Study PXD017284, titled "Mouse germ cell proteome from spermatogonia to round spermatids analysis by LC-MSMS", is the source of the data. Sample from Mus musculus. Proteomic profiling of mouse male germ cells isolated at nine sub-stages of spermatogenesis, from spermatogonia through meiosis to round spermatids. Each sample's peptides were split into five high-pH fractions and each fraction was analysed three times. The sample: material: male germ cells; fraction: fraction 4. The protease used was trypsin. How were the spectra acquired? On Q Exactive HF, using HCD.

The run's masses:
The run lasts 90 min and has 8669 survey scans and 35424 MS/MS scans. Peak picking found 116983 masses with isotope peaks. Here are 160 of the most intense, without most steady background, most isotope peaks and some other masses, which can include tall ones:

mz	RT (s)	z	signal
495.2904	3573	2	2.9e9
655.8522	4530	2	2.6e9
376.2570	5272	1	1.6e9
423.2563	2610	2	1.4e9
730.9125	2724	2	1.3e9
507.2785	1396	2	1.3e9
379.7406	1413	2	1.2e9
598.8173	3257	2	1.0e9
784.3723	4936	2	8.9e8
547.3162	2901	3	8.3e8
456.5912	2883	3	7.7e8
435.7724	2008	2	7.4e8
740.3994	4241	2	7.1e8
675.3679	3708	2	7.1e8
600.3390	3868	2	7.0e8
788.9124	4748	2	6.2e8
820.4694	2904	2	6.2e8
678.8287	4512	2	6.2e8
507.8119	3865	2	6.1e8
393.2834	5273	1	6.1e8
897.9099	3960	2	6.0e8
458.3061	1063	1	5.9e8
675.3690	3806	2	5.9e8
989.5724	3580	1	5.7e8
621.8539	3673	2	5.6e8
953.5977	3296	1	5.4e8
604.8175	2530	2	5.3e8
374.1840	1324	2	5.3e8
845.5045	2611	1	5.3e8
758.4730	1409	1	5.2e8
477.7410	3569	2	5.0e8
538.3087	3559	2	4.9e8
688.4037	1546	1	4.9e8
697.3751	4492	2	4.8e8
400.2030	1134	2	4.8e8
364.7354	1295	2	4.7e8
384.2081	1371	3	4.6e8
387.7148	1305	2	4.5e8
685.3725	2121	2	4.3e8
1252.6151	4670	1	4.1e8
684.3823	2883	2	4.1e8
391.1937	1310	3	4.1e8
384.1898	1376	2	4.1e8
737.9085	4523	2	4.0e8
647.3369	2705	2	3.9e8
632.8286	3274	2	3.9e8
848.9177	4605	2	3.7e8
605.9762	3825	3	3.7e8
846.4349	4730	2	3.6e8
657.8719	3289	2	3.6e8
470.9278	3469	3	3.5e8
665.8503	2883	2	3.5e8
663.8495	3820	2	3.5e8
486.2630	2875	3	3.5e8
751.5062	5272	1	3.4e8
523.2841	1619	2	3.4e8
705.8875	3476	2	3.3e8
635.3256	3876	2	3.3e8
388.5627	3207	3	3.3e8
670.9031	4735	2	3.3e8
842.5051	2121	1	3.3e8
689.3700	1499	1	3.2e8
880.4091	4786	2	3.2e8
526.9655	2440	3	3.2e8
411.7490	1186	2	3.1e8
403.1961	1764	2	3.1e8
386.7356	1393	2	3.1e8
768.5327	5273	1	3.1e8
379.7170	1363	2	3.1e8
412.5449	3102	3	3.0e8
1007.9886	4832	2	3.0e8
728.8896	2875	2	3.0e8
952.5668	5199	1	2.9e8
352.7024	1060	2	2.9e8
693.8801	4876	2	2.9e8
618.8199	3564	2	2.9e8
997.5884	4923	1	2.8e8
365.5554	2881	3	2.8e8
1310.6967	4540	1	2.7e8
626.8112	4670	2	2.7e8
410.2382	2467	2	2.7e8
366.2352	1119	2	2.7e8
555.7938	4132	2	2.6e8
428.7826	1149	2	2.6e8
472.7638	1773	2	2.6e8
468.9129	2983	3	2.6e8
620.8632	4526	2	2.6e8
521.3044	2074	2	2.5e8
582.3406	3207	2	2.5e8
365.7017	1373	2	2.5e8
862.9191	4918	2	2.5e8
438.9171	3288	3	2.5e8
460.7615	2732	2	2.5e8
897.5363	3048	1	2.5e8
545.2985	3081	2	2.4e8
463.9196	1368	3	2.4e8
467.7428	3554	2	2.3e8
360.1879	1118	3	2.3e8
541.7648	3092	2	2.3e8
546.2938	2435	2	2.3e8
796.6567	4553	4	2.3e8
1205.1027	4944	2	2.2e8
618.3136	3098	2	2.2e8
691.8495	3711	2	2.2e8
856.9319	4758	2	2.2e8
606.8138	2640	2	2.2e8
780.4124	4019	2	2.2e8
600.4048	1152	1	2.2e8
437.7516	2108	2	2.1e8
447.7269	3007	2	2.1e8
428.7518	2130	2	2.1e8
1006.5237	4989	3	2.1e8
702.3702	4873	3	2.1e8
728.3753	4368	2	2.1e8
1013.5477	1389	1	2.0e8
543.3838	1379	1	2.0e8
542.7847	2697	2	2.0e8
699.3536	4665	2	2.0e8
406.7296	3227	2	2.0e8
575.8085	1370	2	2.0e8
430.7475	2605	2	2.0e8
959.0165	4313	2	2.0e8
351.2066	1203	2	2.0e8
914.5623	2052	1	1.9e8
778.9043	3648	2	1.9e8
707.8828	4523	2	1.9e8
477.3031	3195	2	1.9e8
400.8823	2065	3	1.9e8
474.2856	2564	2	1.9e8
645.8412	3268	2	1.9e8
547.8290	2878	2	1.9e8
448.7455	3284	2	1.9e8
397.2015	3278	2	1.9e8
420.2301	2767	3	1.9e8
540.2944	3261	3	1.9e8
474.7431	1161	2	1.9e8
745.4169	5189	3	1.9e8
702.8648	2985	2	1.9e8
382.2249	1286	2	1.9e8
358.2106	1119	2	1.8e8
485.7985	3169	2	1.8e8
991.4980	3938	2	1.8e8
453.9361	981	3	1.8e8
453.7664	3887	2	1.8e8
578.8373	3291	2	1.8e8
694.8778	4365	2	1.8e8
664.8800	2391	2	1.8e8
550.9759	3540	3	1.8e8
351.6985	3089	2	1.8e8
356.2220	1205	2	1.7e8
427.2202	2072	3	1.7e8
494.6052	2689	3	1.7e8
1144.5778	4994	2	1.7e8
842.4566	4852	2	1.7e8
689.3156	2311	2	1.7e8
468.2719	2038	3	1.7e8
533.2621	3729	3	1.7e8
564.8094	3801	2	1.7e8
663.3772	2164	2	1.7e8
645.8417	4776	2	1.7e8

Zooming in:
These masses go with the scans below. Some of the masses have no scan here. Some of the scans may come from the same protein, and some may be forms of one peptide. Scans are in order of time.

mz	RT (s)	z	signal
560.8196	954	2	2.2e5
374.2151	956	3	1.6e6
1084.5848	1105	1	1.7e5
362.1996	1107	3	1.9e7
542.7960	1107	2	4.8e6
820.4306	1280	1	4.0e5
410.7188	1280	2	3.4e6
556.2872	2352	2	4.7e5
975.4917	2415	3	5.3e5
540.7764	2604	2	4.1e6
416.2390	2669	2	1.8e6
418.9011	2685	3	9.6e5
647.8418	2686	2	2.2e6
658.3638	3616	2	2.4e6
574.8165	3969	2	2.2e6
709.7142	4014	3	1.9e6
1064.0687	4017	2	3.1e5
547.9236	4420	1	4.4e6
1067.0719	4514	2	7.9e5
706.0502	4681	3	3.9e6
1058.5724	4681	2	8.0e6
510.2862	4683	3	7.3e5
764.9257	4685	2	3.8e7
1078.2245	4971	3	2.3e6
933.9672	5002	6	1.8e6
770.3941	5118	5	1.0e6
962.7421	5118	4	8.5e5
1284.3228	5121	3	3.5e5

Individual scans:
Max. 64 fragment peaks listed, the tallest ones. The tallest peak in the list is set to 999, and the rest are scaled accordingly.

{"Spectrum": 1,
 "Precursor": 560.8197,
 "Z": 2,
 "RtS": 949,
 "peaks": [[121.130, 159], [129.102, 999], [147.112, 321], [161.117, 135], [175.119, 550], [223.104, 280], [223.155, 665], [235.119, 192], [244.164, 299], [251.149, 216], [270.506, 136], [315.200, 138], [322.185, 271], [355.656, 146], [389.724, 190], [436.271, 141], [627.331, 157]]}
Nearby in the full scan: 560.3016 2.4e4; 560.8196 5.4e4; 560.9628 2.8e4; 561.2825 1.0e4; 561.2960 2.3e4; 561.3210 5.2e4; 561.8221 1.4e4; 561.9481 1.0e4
Possible peptides:
1) HLALHPHAPK [98%]
Protein: TELO2-interacting protein 1 homolog (Tti1, Q91V83)
Marked peaks:
- 147.112: y1
- 244.164: y2
- 315.200: y3
- 251.149: b2
- 322.185: b3
- 129.102: y1-H2O
- 223.155: a2

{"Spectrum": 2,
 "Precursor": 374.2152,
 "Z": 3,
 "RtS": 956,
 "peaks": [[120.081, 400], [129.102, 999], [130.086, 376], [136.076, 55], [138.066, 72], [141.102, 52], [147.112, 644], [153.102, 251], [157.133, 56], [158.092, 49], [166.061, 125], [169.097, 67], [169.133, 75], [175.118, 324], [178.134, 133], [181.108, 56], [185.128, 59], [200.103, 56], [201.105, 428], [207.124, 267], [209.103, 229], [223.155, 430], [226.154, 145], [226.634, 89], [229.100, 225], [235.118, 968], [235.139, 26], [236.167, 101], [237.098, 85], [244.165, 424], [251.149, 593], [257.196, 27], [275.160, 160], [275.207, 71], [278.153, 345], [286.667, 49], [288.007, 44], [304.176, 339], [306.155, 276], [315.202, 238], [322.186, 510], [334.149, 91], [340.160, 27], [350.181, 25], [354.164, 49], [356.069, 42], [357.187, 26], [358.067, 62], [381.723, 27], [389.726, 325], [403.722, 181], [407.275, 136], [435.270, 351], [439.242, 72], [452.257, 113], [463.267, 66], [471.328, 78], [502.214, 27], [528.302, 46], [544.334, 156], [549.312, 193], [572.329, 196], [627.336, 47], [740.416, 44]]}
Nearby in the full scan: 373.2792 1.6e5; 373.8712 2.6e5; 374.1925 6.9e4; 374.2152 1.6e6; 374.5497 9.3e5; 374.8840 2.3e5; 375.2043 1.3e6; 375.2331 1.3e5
The same neutral mass as scan 1, in a different charge state and at about the same time. Shared peaks include scan 1's b2, b3, y1, y2 and y3.
Possible peptides:
1) HLALHPHAPK [99%]
Protein: TELO2-interacting protein 1 homolog (Tti1, Q91V83)
Marked peaks:
- 147.112: y1
- 244.165: y2
- 315.202: y3
- 452.257: y4
- 226.634: y4^2+
- 549.312: y5
- 275.160: y5^2+
- 251.149: b2
- 322.186: b3
- 435.270: b4
- 572.329: b5
- 286.667: b5^2+
- 403.722: b7^2+
- 439.242: b8^2+
- 129.102: y1-H2O
- 130.086: y1-NH3
- 226.154: y2-H2O
- 304.176: b3-H2O
- 223.155: a2
- 407.275: a4
- 544.334: a5
- 141.102: internal AP-CO
- 157.133: internal LA-CO
- 169.097: internal AP
- 181.108: internal HA-CO
- 185.128: internal LA
- 207.124: internal HP-CO
- 209.103: internal HA
- 235.118: internal HP
- 306.155: internal PHA

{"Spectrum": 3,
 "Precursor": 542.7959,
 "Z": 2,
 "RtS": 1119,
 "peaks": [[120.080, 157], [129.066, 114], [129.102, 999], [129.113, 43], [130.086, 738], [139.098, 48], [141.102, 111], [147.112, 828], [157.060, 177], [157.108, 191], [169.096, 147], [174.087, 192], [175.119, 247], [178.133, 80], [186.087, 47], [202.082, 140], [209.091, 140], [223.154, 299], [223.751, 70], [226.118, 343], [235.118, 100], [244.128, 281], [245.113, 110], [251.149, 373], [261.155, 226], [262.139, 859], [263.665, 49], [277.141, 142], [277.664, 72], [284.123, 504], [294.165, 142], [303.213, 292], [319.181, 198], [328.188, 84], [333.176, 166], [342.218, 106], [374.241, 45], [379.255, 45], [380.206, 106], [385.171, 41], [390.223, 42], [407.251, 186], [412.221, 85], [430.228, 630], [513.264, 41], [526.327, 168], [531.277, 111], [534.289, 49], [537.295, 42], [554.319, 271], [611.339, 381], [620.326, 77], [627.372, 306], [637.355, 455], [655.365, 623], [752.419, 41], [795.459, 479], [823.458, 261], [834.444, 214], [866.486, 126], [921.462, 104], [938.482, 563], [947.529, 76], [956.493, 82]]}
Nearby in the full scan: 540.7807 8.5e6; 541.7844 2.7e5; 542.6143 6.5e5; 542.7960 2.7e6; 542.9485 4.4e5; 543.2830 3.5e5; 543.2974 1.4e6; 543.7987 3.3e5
Possible peptides:
1) RHLFTPADK [99%]
Protein: Exosome complex exonuclease RRP44 (Dis3, Q9CSH3)
Marked peaks:
- 147.112: y1
- 262.139: y2
- 333.176: y3
- 430.228: y4
- 531.277: y5
- 294.165: b2
- 407.251: b3
- 554.319: b4
- 277.664: b4^2+
- 655.365: b5
- 328.188: b5^2+
- 752.419: b6
- 823.458: b7
- 938.482: b8
- 129.102: y1-H2O
- 130.086: y1-NH3
- 244.128: y2-H2O
- 245.113: y2-NH3
- 412.221: y4-H2O
- 513.264: y5-H2O
- 277.141: b2-NH3
- 390.223: b3-NH3
- 537.295: b4-NH3
- 637.355: b5-H2O
- 319.181: b5-H2O^2+
- 921.462: b8-NH3
- 129.113: a1
- 379.255: a3
- 526.327: a4
- 627.372: a5
- 795.459: a7
- 534.289: parent-NH3^2+
- 141.102: internal PA-CO
- 169.096: internal PA
- 223.154: internal HL-CO
- 251.149: internal HL
- 284.123: internal PAD
- 385.171: internal TPAD
- 120.080: immonium F

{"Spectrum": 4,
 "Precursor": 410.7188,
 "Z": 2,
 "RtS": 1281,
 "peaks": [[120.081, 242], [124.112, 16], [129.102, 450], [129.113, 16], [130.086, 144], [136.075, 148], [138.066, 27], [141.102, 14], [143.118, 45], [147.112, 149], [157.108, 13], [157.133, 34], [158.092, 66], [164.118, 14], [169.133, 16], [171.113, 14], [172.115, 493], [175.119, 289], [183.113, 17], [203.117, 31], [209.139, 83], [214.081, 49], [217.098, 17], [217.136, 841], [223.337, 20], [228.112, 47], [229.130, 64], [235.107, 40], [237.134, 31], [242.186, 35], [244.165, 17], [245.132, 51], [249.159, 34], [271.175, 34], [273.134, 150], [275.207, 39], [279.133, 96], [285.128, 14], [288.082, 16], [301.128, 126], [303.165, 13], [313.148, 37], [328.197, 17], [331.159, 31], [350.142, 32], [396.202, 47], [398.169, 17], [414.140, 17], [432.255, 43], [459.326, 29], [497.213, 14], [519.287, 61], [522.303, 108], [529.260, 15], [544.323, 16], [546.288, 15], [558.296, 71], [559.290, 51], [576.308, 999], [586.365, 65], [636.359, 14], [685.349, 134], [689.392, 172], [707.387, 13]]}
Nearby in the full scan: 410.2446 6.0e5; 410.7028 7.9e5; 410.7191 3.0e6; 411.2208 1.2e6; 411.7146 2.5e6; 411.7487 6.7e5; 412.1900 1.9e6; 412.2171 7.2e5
Possible peptides:
1) MIGSSVAR [99%]
Protein: Biogenesis of lysosome-related organelles complex 1 subunit 4 (Bloc1s4, Q8VED2)
Marked peaks:
- 175.119: y1
- 432.255: y4
- 519.287: y5
- 576.308: y6
- 689.392: y7
- 245.132: b2
- 157.108: y1-H2O
- 158.092: y1-NH3
- 229.130: y2-NH3
- 328.197: y3-NH3
- 558.296: y6-H2O
- 217.136: a2
- 143.118: internal IG-CO
- 171.113: internal IG
- 331.159: internal GSSV
- 129.113: immonium R

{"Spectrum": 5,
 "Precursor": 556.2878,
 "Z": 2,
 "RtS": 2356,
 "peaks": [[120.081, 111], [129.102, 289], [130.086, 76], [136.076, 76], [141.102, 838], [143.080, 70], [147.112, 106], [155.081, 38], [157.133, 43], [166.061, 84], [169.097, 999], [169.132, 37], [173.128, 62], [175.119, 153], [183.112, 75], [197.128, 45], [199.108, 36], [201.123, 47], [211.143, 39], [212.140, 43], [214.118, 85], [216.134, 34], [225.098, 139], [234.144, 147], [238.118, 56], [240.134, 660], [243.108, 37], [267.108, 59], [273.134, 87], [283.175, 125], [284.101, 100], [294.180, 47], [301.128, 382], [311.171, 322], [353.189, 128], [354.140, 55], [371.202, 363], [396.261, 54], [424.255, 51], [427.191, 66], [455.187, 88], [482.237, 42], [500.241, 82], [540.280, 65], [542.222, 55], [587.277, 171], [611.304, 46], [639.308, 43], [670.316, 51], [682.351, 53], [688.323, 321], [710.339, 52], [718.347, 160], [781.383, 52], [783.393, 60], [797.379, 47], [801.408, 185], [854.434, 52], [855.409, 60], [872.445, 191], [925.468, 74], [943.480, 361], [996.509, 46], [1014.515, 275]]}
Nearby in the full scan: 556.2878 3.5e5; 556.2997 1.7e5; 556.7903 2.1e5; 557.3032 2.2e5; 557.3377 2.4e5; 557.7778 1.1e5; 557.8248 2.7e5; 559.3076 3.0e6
Possible peptides:
1) PAAALTSEHSK [99%]
Protein: E3 ubiquitin-protein ligase RBBP6 (Rbbp6, P97868)
Marked peaks:
- 147.112: y1
- 234.144: y2
- 371.202: y3
- 500.241: y4
- 587.277: y5
- 688.323: y6
- 801.408: y7
- 872.445: y8
- 943.480: y9
- 1014.515: y10
- 169.097: b2
- 240.134: b3
- 311.171: b4
- 424.255: b5
- 129.102: y1-H2O
- 130.086: y1-NH3
- 216.134: y2-H2O
- 353.189: y3-H2O
- 482.237: y4-H2O
- 670.316: y6-H2O
- 783.393: y7-H2O
- 854.434: y8-H2O
- 925.468: y9-H2O
- 996.509: y10-H2O
- 141.102: a2
- 212.140: a3
- 283.175: a4
- 396.261: a5
- 143.080: internal AA
- 214.118: internal AAA
- 225.098: internal HS
- 267.108: internal EH
- 354.140: internal SEH
- 455.187: internal TSEH

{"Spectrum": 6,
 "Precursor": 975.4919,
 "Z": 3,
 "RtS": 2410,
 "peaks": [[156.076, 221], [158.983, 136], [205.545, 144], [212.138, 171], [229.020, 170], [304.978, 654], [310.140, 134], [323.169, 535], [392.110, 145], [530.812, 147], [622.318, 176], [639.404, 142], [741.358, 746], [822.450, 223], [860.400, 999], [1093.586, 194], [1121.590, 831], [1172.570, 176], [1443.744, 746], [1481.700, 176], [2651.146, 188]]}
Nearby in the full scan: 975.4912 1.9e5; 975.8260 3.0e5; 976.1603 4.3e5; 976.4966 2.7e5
Possible peptides:
1) RPTTPAPTPTTPPQPPDPSKPPPGPMQH [60%]
Protein: E3 ubiquitin-protein ligase PPP1R11 (Ppp1r11, A5A4Y9), if the peptide is right
Marked peaks:
- 156.076: y1
- 860.400: y8
- 1172.570: y11
- 1481.700: y14
- 741.358: y14^2+
- 822.450: b8
- 1121.590: b11
- 1443.744: b14
- 1093.586: a11
- 323.169: internal PPQ
- 622.318: internal PTTPPQ

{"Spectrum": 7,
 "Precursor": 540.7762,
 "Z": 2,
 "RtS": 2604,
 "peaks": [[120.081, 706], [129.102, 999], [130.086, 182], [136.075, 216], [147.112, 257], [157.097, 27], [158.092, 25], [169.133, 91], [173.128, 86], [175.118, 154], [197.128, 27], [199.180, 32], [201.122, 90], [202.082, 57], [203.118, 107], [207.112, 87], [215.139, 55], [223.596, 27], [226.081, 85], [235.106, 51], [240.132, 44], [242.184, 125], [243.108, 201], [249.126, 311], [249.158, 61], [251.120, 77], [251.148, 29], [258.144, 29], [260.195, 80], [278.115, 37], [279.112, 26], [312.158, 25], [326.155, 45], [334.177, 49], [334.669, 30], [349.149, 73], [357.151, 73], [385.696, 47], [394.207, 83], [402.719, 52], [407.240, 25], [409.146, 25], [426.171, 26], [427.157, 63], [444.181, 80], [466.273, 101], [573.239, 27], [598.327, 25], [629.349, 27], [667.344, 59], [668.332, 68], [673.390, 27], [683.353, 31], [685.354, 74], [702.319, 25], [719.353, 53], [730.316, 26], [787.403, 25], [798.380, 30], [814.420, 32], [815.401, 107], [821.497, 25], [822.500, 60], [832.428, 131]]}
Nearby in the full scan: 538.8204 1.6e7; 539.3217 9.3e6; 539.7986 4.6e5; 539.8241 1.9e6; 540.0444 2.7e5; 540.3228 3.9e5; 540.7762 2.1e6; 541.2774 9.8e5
Possible peptides:
1) LKNQNSFMV [99%]
Protein: WW domain-containing adapter protein with coiled-coil (Wac, Q924H7)
Marked peaks:
- 249.126: y2
- 242.184: b2
- 598.327: b5
- 685.354: b6
- 832.428: b7
- 466.273: b4-H2O
- 667.344: b6-H2O
- 668.332: b6-NH3
- 334.177: b6-H2O^2+
- 334.669: b6-NH3^2+
- 814.420: b7-H2O
- 815.401: b7-NH3
- 349.149: internal NSF
- 357.151: internal NQN
- 444.181: internal NQNS
- 120.081: immonium F

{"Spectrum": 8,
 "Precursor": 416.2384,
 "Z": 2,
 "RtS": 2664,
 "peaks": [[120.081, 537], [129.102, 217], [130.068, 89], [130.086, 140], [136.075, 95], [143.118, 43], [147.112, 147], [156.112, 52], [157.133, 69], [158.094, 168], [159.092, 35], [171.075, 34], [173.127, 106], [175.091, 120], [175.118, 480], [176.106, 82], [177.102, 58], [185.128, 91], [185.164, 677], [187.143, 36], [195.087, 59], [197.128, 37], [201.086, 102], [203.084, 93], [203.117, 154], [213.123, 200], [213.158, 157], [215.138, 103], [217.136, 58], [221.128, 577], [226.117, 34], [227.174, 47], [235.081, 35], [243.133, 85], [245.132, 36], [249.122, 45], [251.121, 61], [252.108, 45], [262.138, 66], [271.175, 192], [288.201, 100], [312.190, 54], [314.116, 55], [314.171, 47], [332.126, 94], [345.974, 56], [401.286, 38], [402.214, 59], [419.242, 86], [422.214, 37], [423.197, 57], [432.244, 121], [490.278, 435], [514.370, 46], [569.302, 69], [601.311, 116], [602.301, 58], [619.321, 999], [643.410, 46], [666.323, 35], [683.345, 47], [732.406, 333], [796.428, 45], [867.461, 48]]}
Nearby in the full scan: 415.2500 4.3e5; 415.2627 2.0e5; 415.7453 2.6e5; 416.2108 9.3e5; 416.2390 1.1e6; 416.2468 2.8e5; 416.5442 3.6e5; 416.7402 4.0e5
Possible peptides:
1) VLEAMLR [99%]
Protein: TELO2-interacting protein 1 homolog (Tti1, Q91V83)
Marked peaks:
- 175.118: y1
- 288.201: y2
- 419.242: y3
- 490.278: y4
- 619.321: y5
- 732.406: y6
- 213.158: b2
- 158.094: y1-NH3
- 271.175: y2-NH3
- 402.214: y3-NH3
- 601.311: y5-H2O
- 185.164: a2
- 175.091: internal AM-CO
- 201.086: internal EA
- 203.084: internal AM
- 215.138: internal LE-CO
- 217.136: internal ML-CO
- 243.133: internal LE
- 245.132: internal ML
- 314.116: internal EAM-H2O
- 314.171: internal LEA
- 332.126: internal EAM
Probably co-isolated: TFMALNHGLDK [z=3] - y1 147.112, b2 249.122, y2 262.138, y4 432.244, y5 569.302, y6 683.345, y7 796.428, y8 867.461

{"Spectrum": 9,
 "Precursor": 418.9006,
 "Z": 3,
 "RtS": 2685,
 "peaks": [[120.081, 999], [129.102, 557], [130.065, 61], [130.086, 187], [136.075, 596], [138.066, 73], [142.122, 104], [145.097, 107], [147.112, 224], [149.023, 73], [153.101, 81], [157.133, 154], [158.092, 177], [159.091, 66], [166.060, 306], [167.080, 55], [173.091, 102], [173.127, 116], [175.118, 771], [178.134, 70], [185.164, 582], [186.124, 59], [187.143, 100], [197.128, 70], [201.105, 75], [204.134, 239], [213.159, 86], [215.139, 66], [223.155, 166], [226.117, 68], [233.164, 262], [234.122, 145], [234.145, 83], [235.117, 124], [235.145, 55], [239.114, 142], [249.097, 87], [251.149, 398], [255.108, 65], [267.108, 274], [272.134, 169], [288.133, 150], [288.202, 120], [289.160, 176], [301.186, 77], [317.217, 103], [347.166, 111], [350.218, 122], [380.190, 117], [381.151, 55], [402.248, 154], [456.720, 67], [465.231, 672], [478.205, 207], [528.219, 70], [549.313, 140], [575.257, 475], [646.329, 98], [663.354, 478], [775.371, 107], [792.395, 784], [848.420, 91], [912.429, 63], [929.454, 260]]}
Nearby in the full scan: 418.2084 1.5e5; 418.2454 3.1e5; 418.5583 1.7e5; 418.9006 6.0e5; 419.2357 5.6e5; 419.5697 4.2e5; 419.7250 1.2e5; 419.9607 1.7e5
Possible peptides:
1) IVIHENFINR [99%]
Protein: Serine protease 46 (Prss46, Q5M8S2)
Marked peaks:
- 175.118: y1
- 289.160: y2
- 402.248: y3
- 549.313: y4
- 663.354: y5
- 792.395: y6
- 929.454: y7
- 465.231: y7^2+
- 213.159: b2
- 158.092: y1-NH3
- 272.134: y2-NH3
- 646.329: y5-NH3
- 775.371: y6-NH3
- 912.429: y7-NH3
- 456.720: y7-NH3^2+
- 185.164: a2
- 223.155: internal IH-CO
- 239.114: internal HE-CO
- 249.097: internal HE-H2O
- 251.149: internal IH
- 267.108: internal HE
- 350.218: internal VIH
- 380.190: internal IHE
- 381.151: internal HEN
- 528.219: internal HENF
- 120.081: immonium F

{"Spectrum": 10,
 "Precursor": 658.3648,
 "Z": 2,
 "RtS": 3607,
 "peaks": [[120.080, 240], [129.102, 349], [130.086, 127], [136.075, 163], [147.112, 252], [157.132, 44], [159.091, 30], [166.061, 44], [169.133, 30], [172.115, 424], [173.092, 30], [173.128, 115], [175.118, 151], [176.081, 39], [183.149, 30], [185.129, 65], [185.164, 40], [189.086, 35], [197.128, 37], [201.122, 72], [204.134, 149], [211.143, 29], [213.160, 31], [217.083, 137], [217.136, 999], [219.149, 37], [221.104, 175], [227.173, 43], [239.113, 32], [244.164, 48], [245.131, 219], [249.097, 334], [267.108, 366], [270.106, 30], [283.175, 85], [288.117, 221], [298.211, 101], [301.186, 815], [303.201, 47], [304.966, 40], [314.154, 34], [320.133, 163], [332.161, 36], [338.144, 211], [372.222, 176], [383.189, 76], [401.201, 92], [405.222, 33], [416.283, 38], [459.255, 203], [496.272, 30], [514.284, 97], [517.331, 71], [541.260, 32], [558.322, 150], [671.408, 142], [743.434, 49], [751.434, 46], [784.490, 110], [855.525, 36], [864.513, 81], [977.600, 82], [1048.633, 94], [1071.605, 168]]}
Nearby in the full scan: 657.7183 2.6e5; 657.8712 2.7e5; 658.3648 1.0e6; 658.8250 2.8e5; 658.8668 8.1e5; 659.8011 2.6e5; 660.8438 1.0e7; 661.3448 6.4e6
Possible peptides:
1) MLSEALLVSAPGK [99%]
Protein: Mevalonate kinase (Mvk, Q9R008)
Marked peaks:
- 147.112: y1
- 204.134: y2
- 301.186: y3
- 372.222: y4
- 459.255: y5
- 558.322: y6
- 671.408: y7
- 784.490: y8
- 855.525: y9
- 1071.605: y11
- 245.131: b2
- 332.161: b3
- 129.102: y1-H2O
- 130.086: y1-NH3
- 283.175: y3-H2O
- 314.154: b3-H2O
- 217.136: a2
- 157.132: internal AL-CO
- 173.128: internal LS-CO
- 185.129: internal AL
- 185.164: internal LV-CO
- 189.086: internal SE-CO
- 201.122: internal LS
- 213.160: internal LV
- 217.083: internal SE
- 227.173: internal LL
- 270.106: internal SEA-H2O
- 288.117: internal SEA
- 298.211: internal ALL
- 401.201: internal LSEA

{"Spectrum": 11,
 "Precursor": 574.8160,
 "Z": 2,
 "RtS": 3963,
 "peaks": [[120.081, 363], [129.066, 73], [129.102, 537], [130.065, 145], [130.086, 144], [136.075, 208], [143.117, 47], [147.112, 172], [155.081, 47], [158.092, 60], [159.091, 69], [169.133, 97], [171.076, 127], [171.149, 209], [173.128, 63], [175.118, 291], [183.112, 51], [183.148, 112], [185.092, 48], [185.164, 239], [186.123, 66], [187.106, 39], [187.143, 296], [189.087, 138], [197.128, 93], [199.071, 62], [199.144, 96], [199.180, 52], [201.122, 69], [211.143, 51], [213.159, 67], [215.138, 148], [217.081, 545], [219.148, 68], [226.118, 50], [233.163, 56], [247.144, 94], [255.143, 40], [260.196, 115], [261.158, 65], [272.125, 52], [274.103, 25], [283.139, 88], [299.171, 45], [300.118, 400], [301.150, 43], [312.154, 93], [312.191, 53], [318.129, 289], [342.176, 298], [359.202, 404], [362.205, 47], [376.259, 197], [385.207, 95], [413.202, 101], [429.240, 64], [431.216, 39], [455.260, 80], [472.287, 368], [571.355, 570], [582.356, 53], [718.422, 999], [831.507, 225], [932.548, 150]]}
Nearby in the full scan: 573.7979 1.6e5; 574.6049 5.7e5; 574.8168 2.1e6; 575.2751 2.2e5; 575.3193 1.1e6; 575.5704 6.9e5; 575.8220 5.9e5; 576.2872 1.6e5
Possible peptides:
1) TDTLFVLPSR [99%]
Protein: E3 ubiquitin-protein ligase RBBP6 (Rbbp6, P97868)
Marked peaks:
- 175.118: y1
- 359.202: y3
- 472.287: y4
- 571.355: y5
- 718.422: y6
- 831.507: y7
- 932.548: y8
- 217.081: b2
- 318.129: b3
- 431.216: b4
- 158.092: y1-NH3
- 342.176: y3-NH3
- 455.260: y4-NH3
- 199.071: b2-H2O
- 300.118: b3-H2O
- 413.202: b4-H2O
- 189.087: a2
- 183.148: internal LP-CO
- 185.092: internal PS
- 185.164: internal VL-CO
- 187.143: internal TL-CO
- 197.128: internal TL-H2O
- 211.143: internal LP
- 213.159: internal VL
- 215.138: internal TL
- 219.148: internal FV-CO
- 233.163: internal LF-CO
- 247.144: internal FV
- 261.158: internal LF
- 362.205: internal TLF
- 120.081: immonium F

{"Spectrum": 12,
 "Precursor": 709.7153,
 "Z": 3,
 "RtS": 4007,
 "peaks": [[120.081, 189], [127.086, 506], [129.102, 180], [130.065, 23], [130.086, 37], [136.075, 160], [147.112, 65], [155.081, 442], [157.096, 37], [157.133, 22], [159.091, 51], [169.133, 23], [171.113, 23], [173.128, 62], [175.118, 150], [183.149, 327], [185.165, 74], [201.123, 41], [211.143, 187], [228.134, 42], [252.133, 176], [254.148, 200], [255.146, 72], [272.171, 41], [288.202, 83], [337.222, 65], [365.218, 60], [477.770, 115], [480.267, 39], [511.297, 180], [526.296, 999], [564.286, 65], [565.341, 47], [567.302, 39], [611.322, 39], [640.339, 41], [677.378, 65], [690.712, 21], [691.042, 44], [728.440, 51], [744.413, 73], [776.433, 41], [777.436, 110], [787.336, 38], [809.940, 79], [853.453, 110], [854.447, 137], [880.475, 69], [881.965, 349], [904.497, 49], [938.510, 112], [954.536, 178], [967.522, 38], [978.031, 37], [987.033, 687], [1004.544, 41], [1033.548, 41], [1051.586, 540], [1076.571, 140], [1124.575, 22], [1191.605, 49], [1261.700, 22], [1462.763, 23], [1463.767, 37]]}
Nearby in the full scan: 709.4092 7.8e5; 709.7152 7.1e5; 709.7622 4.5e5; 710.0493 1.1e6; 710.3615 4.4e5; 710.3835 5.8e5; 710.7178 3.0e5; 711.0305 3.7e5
Possible peptides:
1) GPPLGSMAALRPPLEEPAAPR [99%]
Protein: RNA-binding protein 42 (Rbm42, Q91V81)
Marked peaks:
- 175.118: y1
- 272.171: y2
- 511.297: y5
- 640.339: y6
- 1076.571: y10
- 809.940: y15^2+
- 853.453: y16^2+
- 881.965: y17^2+
- 938.510: y18^2+
- 987.033: y19^2+
- 690.712: y20^3+
- 155.081: b2
- 252.133: b3
- 365.218: b4
- 255.146: y2-NH3
- 978.031: y19-H2O^2+
- 127.086: a2
- 337.222: a4
- 171.113: internal LG
- 183.149: internal PL-CO
- 211.143: internal PL
- 691.042: y20^3+ isotope

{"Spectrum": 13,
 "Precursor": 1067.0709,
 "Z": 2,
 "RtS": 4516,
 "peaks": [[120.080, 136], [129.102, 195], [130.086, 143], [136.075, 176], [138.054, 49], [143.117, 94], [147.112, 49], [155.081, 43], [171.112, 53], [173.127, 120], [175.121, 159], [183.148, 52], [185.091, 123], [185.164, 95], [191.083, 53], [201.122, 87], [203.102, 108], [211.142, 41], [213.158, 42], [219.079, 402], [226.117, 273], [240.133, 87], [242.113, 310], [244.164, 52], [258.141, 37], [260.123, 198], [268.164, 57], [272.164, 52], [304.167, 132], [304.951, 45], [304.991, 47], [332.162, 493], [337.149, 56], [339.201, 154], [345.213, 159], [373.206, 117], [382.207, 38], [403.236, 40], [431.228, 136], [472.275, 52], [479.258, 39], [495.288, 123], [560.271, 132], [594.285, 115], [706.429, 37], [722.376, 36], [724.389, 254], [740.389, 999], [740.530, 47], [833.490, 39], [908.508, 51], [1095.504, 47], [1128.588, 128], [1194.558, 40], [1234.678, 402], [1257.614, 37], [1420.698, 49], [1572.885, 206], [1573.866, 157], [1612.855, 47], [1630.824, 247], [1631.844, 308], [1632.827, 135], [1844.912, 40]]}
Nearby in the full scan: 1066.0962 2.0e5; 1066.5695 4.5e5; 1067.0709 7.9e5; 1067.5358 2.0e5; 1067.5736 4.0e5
Possible peptides:
1) M(ox)ALVEPQIPGINIPPNVADK with an M+1 precursor [90%]
Protein: Exosome complex exonuclease RRP44 (Dis3, Q9CSH3)
Marked peaks:
- 147.112: y1
- 740.389: y7
- 1234.678: y12
- 219.079: b2
- 332.162: b3
- 431.228: b4
- 560.271: b5
- 129.102: y1-H2O
- 130.086: y1-NH3
- 722.376: y7-H2O
- 155.081: b2-CH4SO
- 268.164: b3-CH4SO
- 191.083: a2
- 304.167: a3
- 403.236: a4
- 339.201: internal PQI
- 382.207: internal PGIN
- 479.258: internal PPNVA
- 495.288: internal PGINI
- 594.285: internal PPNVAD

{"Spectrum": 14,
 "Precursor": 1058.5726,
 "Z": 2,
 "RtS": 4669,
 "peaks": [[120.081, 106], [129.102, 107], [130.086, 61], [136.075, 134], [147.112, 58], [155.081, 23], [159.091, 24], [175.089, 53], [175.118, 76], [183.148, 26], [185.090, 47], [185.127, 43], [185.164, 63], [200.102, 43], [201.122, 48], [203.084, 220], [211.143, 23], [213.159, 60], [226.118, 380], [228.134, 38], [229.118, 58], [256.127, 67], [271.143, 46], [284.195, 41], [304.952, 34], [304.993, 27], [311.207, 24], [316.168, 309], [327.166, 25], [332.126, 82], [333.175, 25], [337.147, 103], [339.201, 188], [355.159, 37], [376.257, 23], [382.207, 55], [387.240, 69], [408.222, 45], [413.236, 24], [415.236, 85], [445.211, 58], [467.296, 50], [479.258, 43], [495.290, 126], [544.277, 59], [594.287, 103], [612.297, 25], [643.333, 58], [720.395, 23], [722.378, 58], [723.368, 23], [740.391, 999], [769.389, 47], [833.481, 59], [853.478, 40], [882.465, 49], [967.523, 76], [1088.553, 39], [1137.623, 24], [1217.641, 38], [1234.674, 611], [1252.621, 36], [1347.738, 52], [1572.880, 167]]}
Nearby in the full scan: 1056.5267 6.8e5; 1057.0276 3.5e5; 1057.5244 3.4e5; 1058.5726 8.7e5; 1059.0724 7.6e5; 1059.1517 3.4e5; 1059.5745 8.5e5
Possible peptides:
1) MALVEPQIPGINIPPNVADK [99%]
Protein: Exosome complex exonuclease RRP44 (Dis3, Q9CSH3)
Marked peaks:
- 147.112: y1
- 333.175: y3
- 643.333: y6
- 740.391: y7
- 853.478: y8
- 967.523: y9
- 1137.623: y11
- 1234.674: y12
- 1572.880: y15
- 203.084: b2
- 316.168: b3
- 415.236: b4
- 544.277: b5
- 769.389: b7
- 882.465: b8
- 129.102: y1-H2O
- 130.086: y1-NH3
- 722.378: y7-H2O
- 723.368: y7-NH3
- 1217.641: y12-NH3
- 175.089: a2
- 387.240: a4
- 155.081: internal PG
- 183.148: internal IP-CO
- 185.127: internal AL
- 185.164: internal LV-CO
- 201.122: internal VE-CO
- 211.143: internal IP
- 213.159: internal LV
- 226.118: internal PQ
- 228.134: internal IN
- 229.118: internal VE
- 284.195: internal ALV
- 337.147: internal EPQ-H2O
- 339.201: internal PQI
- 355.159: internal EPQ
- 382.207: internal PGIN
- 408.222: internal PPNV
- 413.236: internal ALVE
- 479.258: internal PPNVA
- 495.290: internal PGINI
- 594.287: internal PPNVAD

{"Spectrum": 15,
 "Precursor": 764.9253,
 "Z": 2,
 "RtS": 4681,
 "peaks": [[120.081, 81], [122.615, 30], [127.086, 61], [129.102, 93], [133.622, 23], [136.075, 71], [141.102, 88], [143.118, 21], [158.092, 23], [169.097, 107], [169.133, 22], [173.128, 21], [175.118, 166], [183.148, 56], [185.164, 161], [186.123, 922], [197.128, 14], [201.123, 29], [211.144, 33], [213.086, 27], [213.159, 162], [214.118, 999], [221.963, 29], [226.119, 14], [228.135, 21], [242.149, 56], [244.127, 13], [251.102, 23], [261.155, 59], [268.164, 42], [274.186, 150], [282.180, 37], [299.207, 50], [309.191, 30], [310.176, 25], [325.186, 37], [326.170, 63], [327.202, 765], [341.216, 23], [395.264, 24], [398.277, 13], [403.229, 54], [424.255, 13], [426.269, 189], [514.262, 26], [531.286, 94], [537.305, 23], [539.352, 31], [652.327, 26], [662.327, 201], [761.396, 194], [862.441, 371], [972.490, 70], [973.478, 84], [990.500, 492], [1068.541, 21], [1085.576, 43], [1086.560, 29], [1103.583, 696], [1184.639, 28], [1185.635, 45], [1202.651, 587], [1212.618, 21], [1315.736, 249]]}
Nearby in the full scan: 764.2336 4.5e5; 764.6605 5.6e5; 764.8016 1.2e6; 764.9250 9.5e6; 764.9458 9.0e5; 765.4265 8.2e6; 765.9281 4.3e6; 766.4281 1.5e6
Possible peptides:
1) NVIVLQTVMQEVR [99%]
Protein: Exosome complex exonuclease RRP44 (Dis3, Q9CSH3)
Marked peaks:
- 175.118: y1
- 274.186: y2
- 403.229: y3
- 531.286: y4
- 662.327: y5
- 761.396: y6
- 862.441: y7
- 990.500: y8
- 1103.583: y9
- 1202.651: y10
- 1315.736: y11
- 214.118: b2
- 327.202: b3
- 426.269: b4
- 539.352: b5
- 158.092: y1-NH3
- 514.262: y4-NH3
- 972.490: y8-H2O
- 973.478: y8-NH3
- 1085.576: y9-H2O
- 1086.560: y9-NH3
- 1184.639: y10-H2O
- 1185.635: y10-NH3
- 309.191: b3-H2O
- 310.176: b3-NH3
- 186.123: a2
- 299.207: a3
- 398.277: a4
- 173.128: internal TV-CO
- 185.164: internal VI-CO
- 201.123: internal TV
- 213.159: internal VI
- 242.149: internal LQ
- 341.216: internal VLQ

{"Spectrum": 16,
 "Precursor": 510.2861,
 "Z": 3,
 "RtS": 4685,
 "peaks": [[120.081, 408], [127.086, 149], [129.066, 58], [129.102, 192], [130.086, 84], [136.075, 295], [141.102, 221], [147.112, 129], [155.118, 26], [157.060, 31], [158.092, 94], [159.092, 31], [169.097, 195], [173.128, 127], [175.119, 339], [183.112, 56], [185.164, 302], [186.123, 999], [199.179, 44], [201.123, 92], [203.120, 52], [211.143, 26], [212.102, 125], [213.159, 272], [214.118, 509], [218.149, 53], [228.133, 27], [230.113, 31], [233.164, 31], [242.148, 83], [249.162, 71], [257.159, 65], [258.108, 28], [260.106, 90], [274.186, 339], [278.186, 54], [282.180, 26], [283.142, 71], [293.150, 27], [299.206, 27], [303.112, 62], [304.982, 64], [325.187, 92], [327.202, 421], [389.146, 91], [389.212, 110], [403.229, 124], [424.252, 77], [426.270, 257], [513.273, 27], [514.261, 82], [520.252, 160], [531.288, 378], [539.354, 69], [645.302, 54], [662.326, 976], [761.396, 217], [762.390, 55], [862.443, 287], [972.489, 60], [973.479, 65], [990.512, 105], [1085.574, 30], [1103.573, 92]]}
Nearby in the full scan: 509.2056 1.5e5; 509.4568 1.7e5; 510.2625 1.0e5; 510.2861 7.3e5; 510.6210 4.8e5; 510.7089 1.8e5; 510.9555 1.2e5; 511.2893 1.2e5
Same neutral mass as scan 15, in a different charge state and at about the same time. Recurring here: that scan's b5, y1, y2, y3, y4, y5, y6 and y7.
Possible peptides:
1) NVIVLQTVMQEVR [99%]
Protein: Exosome complex exonuclease RRP44 (Dis3, Q9CSH3)
Marked peaks:
- 175.119: y1
- 274.186: y2
- 403.229: y3
- 531.288: y4
- 662.326: y5
- 761.396: y6
- 862.443: y7
- 214.118: b2
- 327.202: b3
- 426.270: b4
- 539.354: b5
- 158.092: y1-NH3
- 257.159: y2-NH3
- 513.273: y4-H2O
- 514.261: y4-NH3
- 645.302: y5-NH3
- 972.489: y8-H2O
- 973.479: y8-NH3
- 1085.574: y9-H2O
- 186.123: a2
- 299.206: a3
- 173.128: internal TV-CO
- 183.112: internal TV-H2O
- 185.164: internal VI-CO
- 201.123: internal TV
- 212.102: internal QT-H2O
- 213.159: internal VI
- 230.113: internal QT
- 242.148: internal LQ
- 258.108: internal QE
- 260.106: internal MQ
- 389.146: internal MQE

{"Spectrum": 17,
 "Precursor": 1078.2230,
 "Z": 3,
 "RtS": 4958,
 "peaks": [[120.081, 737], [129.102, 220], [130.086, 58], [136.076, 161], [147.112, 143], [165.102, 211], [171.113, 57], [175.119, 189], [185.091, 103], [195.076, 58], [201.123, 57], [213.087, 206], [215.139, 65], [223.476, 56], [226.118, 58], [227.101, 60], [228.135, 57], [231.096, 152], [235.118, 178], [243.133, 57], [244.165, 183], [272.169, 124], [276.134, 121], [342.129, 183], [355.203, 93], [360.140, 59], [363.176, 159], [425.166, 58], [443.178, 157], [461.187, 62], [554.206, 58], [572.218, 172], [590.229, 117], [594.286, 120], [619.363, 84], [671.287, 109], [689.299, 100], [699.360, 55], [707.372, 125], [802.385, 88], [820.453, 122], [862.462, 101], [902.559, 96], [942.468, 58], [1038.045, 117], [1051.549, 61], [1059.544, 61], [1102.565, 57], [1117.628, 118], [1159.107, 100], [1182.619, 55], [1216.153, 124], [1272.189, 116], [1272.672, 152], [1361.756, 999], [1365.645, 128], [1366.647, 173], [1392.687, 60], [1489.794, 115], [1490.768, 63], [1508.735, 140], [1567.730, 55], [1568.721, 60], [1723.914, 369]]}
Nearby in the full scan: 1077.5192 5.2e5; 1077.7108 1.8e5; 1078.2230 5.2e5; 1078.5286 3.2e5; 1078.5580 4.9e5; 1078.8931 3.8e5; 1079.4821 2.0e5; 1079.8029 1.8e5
Possible peptides:
1) ETETEVLLLEHDVPHQPFSQAVLSFLPR with an M+1 precursor [99%]
Protein: Exosome complex exonuclease RRP44 (Dis3, Q9CSH3)
Marked peaks:
- 175.119: y1
- 272.169: y2
- 619.363: y5
- 902.559: y8
- 1117.628: y10
- 1361.756: y12
- 1489.794: y13
- 1723.914: y15
- 862.462: y15^2+
- 1038.045: y18^2+
- 1102.565: y19^2+
- 1159.107: y20^2+
- 1272.189: y22^2+
- 231.096: b2
- 360.140: b3
- 461.187: b4
- 590.229: b5
- 689.299: b6
- 802.385: b7
- 1508.735: b13
- 213.087: b2-H2O
- 342.129: b3-H2O
- 443.178: b4-H2O
- 572.218: b5-H2O
- 671.287: b6-H2O
- 171.113: internal AV
- 201.123: internal LS
- 215.139: internal LE-CO
- 226.118: internal QP
- 235.118: internal PH
- 243.133: internal LE
- 363.176: internal PHQ
- 120.081: immonium F

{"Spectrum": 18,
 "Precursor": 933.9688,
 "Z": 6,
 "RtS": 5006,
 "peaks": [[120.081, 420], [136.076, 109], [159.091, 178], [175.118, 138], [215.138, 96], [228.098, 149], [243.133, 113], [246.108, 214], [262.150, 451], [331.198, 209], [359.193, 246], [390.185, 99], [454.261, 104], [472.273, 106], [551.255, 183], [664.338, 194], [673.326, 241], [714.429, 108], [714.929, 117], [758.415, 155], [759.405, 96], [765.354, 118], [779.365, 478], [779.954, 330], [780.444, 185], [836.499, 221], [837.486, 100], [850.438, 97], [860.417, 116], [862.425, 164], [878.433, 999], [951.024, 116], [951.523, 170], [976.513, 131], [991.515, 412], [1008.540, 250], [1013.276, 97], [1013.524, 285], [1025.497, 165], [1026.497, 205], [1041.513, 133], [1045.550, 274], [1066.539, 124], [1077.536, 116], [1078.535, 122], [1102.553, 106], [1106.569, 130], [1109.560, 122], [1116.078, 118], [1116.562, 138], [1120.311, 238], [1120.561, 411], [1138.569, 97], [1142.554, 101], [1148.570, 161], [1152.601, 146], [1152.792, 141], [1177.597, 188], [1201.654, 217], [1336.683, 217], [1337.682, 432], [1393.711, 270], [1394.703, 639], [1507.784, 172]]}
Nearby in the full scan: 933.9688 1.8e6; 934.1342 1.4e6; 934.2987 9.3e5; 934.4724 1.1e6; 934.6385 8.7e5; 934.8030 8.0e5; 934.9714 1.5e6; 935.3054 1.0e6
Possible peptides: unassigned

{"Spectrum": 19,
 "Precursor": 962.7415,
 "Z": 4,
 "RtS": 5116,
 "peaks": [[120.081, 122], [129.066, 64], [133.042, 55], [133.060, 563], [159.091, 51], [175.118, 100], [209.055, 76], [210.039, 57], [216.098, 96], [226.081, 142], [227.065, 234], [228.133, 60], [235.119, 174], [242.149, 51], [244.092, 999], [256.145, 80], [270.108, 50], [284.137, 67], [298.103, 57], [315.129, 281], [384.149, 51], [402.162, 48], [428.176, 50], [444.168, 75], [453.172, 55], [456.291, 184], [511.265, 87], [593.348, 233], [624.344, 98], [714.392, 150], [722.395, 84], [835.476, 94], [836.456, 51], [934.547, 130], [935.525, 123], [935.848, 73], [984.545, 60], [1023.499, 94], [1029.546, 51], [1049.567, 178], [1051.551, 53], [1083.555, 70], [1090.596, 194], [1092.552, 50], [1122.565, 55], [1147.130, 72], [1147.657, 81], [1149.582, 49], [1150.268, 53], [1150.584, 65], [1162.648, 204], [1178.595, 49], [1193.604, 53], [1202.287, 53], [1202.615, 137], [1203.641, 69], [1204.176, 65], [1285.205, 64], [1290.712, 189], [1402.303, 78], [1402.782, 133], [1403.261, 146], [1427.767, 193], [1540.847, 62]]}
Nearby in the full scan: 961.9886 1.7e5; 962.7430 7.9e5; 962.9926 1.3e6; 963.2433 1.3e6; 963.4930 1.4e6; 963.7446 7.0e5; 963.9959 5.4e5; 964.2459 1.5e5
Possible peptides:
1) DQASSLC(cam)PWPHYLLPDTNVLLHQIDVLEHPAIR [99%]
Protein: Exosome complex exonuclease RRP44 (Dis3, Q9CSH3)
Marked peaks:
- 175.118: y1
- 456.291: y4
- 593.348: y5
- 722.395: y6
- 835.476: y7
- 934.547: y8
- 1049.567: y9
- 1162.648: y10
- 1290.712: y11
- 1427.767: y12
- 714.392: y12^2+
- 1540.847: y13
- 984.545: y17^2+
- 1090.596: y19^2+
- 1147.130: y20^2+
- 1285.205: y22^2+
- 1029.546: y26^3+
- 1178.595: y30^3+
- 1202.287: y31^3+
- 244.092: b2
- 315.129: b3
- 402.162: b4
- 226.081: b2-H2O
- 227.065: b2-NH3
- 298.103: b3-NH3
- 384.149: b4-H2O
- 216.098: a2
- 235.119: internal PH
- 242.149: internal QI
- 256.145: internal PW-CO
- 284.137: internal PW
- 428.176: internal PDTN
- 444.168: internal C(cam)PW
- 511.265: internal PHYL
- 624.344: internal PHYLL
- 133.042: immonium C(cam)
- 159.091: immonium W
- 1202.615: y31^3+ isotope

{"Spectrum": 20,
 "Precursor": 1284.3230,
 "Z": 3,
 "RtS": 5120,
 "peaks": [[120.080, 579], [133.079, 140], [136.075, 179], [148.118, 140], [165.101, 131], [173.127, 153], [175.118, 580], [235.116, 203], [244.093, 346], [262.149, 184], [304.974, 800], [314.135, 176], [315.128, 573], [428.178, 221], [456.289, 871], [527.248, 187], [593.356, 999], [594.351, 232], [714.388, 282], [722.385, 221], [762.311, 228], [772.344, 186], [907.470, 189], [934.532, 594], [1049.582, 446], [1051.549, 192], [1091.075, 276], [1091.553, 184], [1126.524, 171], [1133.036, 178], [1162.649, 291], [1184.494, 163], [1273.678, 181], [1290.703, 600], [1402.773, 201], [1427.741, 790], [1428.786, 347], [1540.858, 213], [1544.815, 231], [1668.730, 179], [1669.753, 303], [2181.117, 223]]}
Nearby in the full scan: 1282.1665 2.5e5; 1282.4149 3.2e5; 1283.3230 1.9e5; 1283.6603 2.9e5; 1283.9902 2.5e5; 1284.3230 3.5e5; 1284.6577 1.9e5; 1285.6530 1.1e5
Possible peptides:
1) DQASSLC(cam)PWPHYLLPDTNVLLHQIDVLEHPAIR with an M+3 precursor [55%]
2) DQASSLC(cam)PWPHYLLPDTN(deam)VLLHQIDVLEHPAIR with an M+2 precursor [35%]
Protein: Exosome complex exonuclease RRP44 (Dis3, Q9CSH3)
Marked peaks (best match):
- 175.118: y1
- 456.289: y4
- 593.356: y5
- 722.385: y6
- 934.532: y8
- 1049.582: y9
- 1162.649: y10
- 1290.703: y11
- 714.388: y12^2+
- 1540.858: y13
- 244.093: b2
- 315.128: b3
- 762.311: b7
- 1273.678: y11-NH3
- 235.116: internal PH
- 314.135: internal PDT
- 428.178: internal PDTN
- 136.075: immonium Y

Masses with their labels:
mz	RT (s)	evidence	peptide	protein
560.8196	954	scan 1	HLALHPHAPK	Tti1
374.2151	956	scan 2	HLALHPHAPK	Tti1
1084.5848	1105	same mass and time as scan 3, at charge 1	RHLFTPADK	Dis3
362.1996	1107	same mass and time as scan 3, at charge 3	RHLFTPADK	Dis3
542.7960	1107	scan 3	RHLFTPADK	Dis3
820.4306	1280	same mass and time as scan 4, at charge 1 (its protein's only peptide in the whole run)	MIGSSVAR	Bloc1s4 (rests on one peptide)
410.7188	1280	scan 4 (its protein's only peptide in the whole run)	MIGSSVAR	Bloc1s4 (rests on one peptide)
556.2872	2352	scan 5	PAAALTSEHSK	Rbbp6
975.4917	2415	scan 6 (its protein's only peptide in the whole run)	RPTTPAPTPTTPPQPPDPSKPPPGPMQH (uncertain)	Ppp1r11, if the peptide is right (rests on one peptide)
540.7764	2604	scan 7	LKNQNSFMV	Wac
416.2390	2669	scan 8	VLEAMLR	Tti1
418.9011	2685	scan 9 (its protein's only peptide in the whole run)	IVIHENFINR	Prss46 (rests on one peptide)
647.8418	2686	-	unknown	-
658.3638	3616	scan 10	MLSEALLVSAPGK	Mvk
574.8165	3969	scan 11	TDTLFVLPSR	Rbbp6
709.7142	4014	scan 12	GPPLGSMAALRPPLEEPAAPR	Rbm42
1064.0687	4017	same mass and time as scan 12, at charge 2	GPPLGSMAALRPPLEEPAAPR	Rbm42
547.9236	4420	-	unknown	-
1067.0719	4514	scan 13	M(ox)ALVEPQIPGINIPPNVADK with an M+1 precursor	Dis3
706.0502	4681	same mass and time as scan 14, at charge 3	MALVEPQIPGINIPPNVADK	Dis3
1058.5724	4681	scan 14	MALVEPQIPGINIPPNVADK	Dis3
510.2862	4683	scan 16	NVIVLQTVMQEVR	Dis3
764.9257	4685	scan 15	NVIVLQTVMQEVR	Dis3
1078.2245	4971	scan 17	ETETEVLLLEHDVPHQPFSQAVLSFLPR with an M+1 precursor	Dis3
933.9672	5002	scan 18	unknown	-
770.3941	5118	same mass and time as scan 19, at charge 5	DQASSLC(cam)PWPHYLLPDTNVLLHQIDVLEHPAIR	Dis3
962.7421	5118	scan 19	DQASSLC(cam)PWPHYLLPDTNVLLHQIDVLEHPAIR	Dis3
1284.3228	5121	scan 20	DQASSLC(cam)PWPHYLLPDTNVLLHQIDVLEHPAIR with an M+3 precursor (uncertain)	Dis3

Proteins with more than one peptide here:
- Scans 1, 2 and 8: 2 peptides of TELO2-interacting protein 1 homolog (Tti1, Q91V83). These scans cover residues 707-723 of its 1085 residues.
- Scans 3, 13, 14, 15, 16, 17, 19 and 20: 5 peptides of Exosome complex exonuclease RRP44 (Dis3, Q9CSH3). These scans cover residues 54-99, 370-378, 427-454 and 925-944 of its 958 residues.
- Scans 5 and 11: 2 peptides of E3 ubiquitin-protein ligase RBBP6 (Rbbp6, P97868). These scans cover residues 439-449 and 972-981 of its 1790 residues.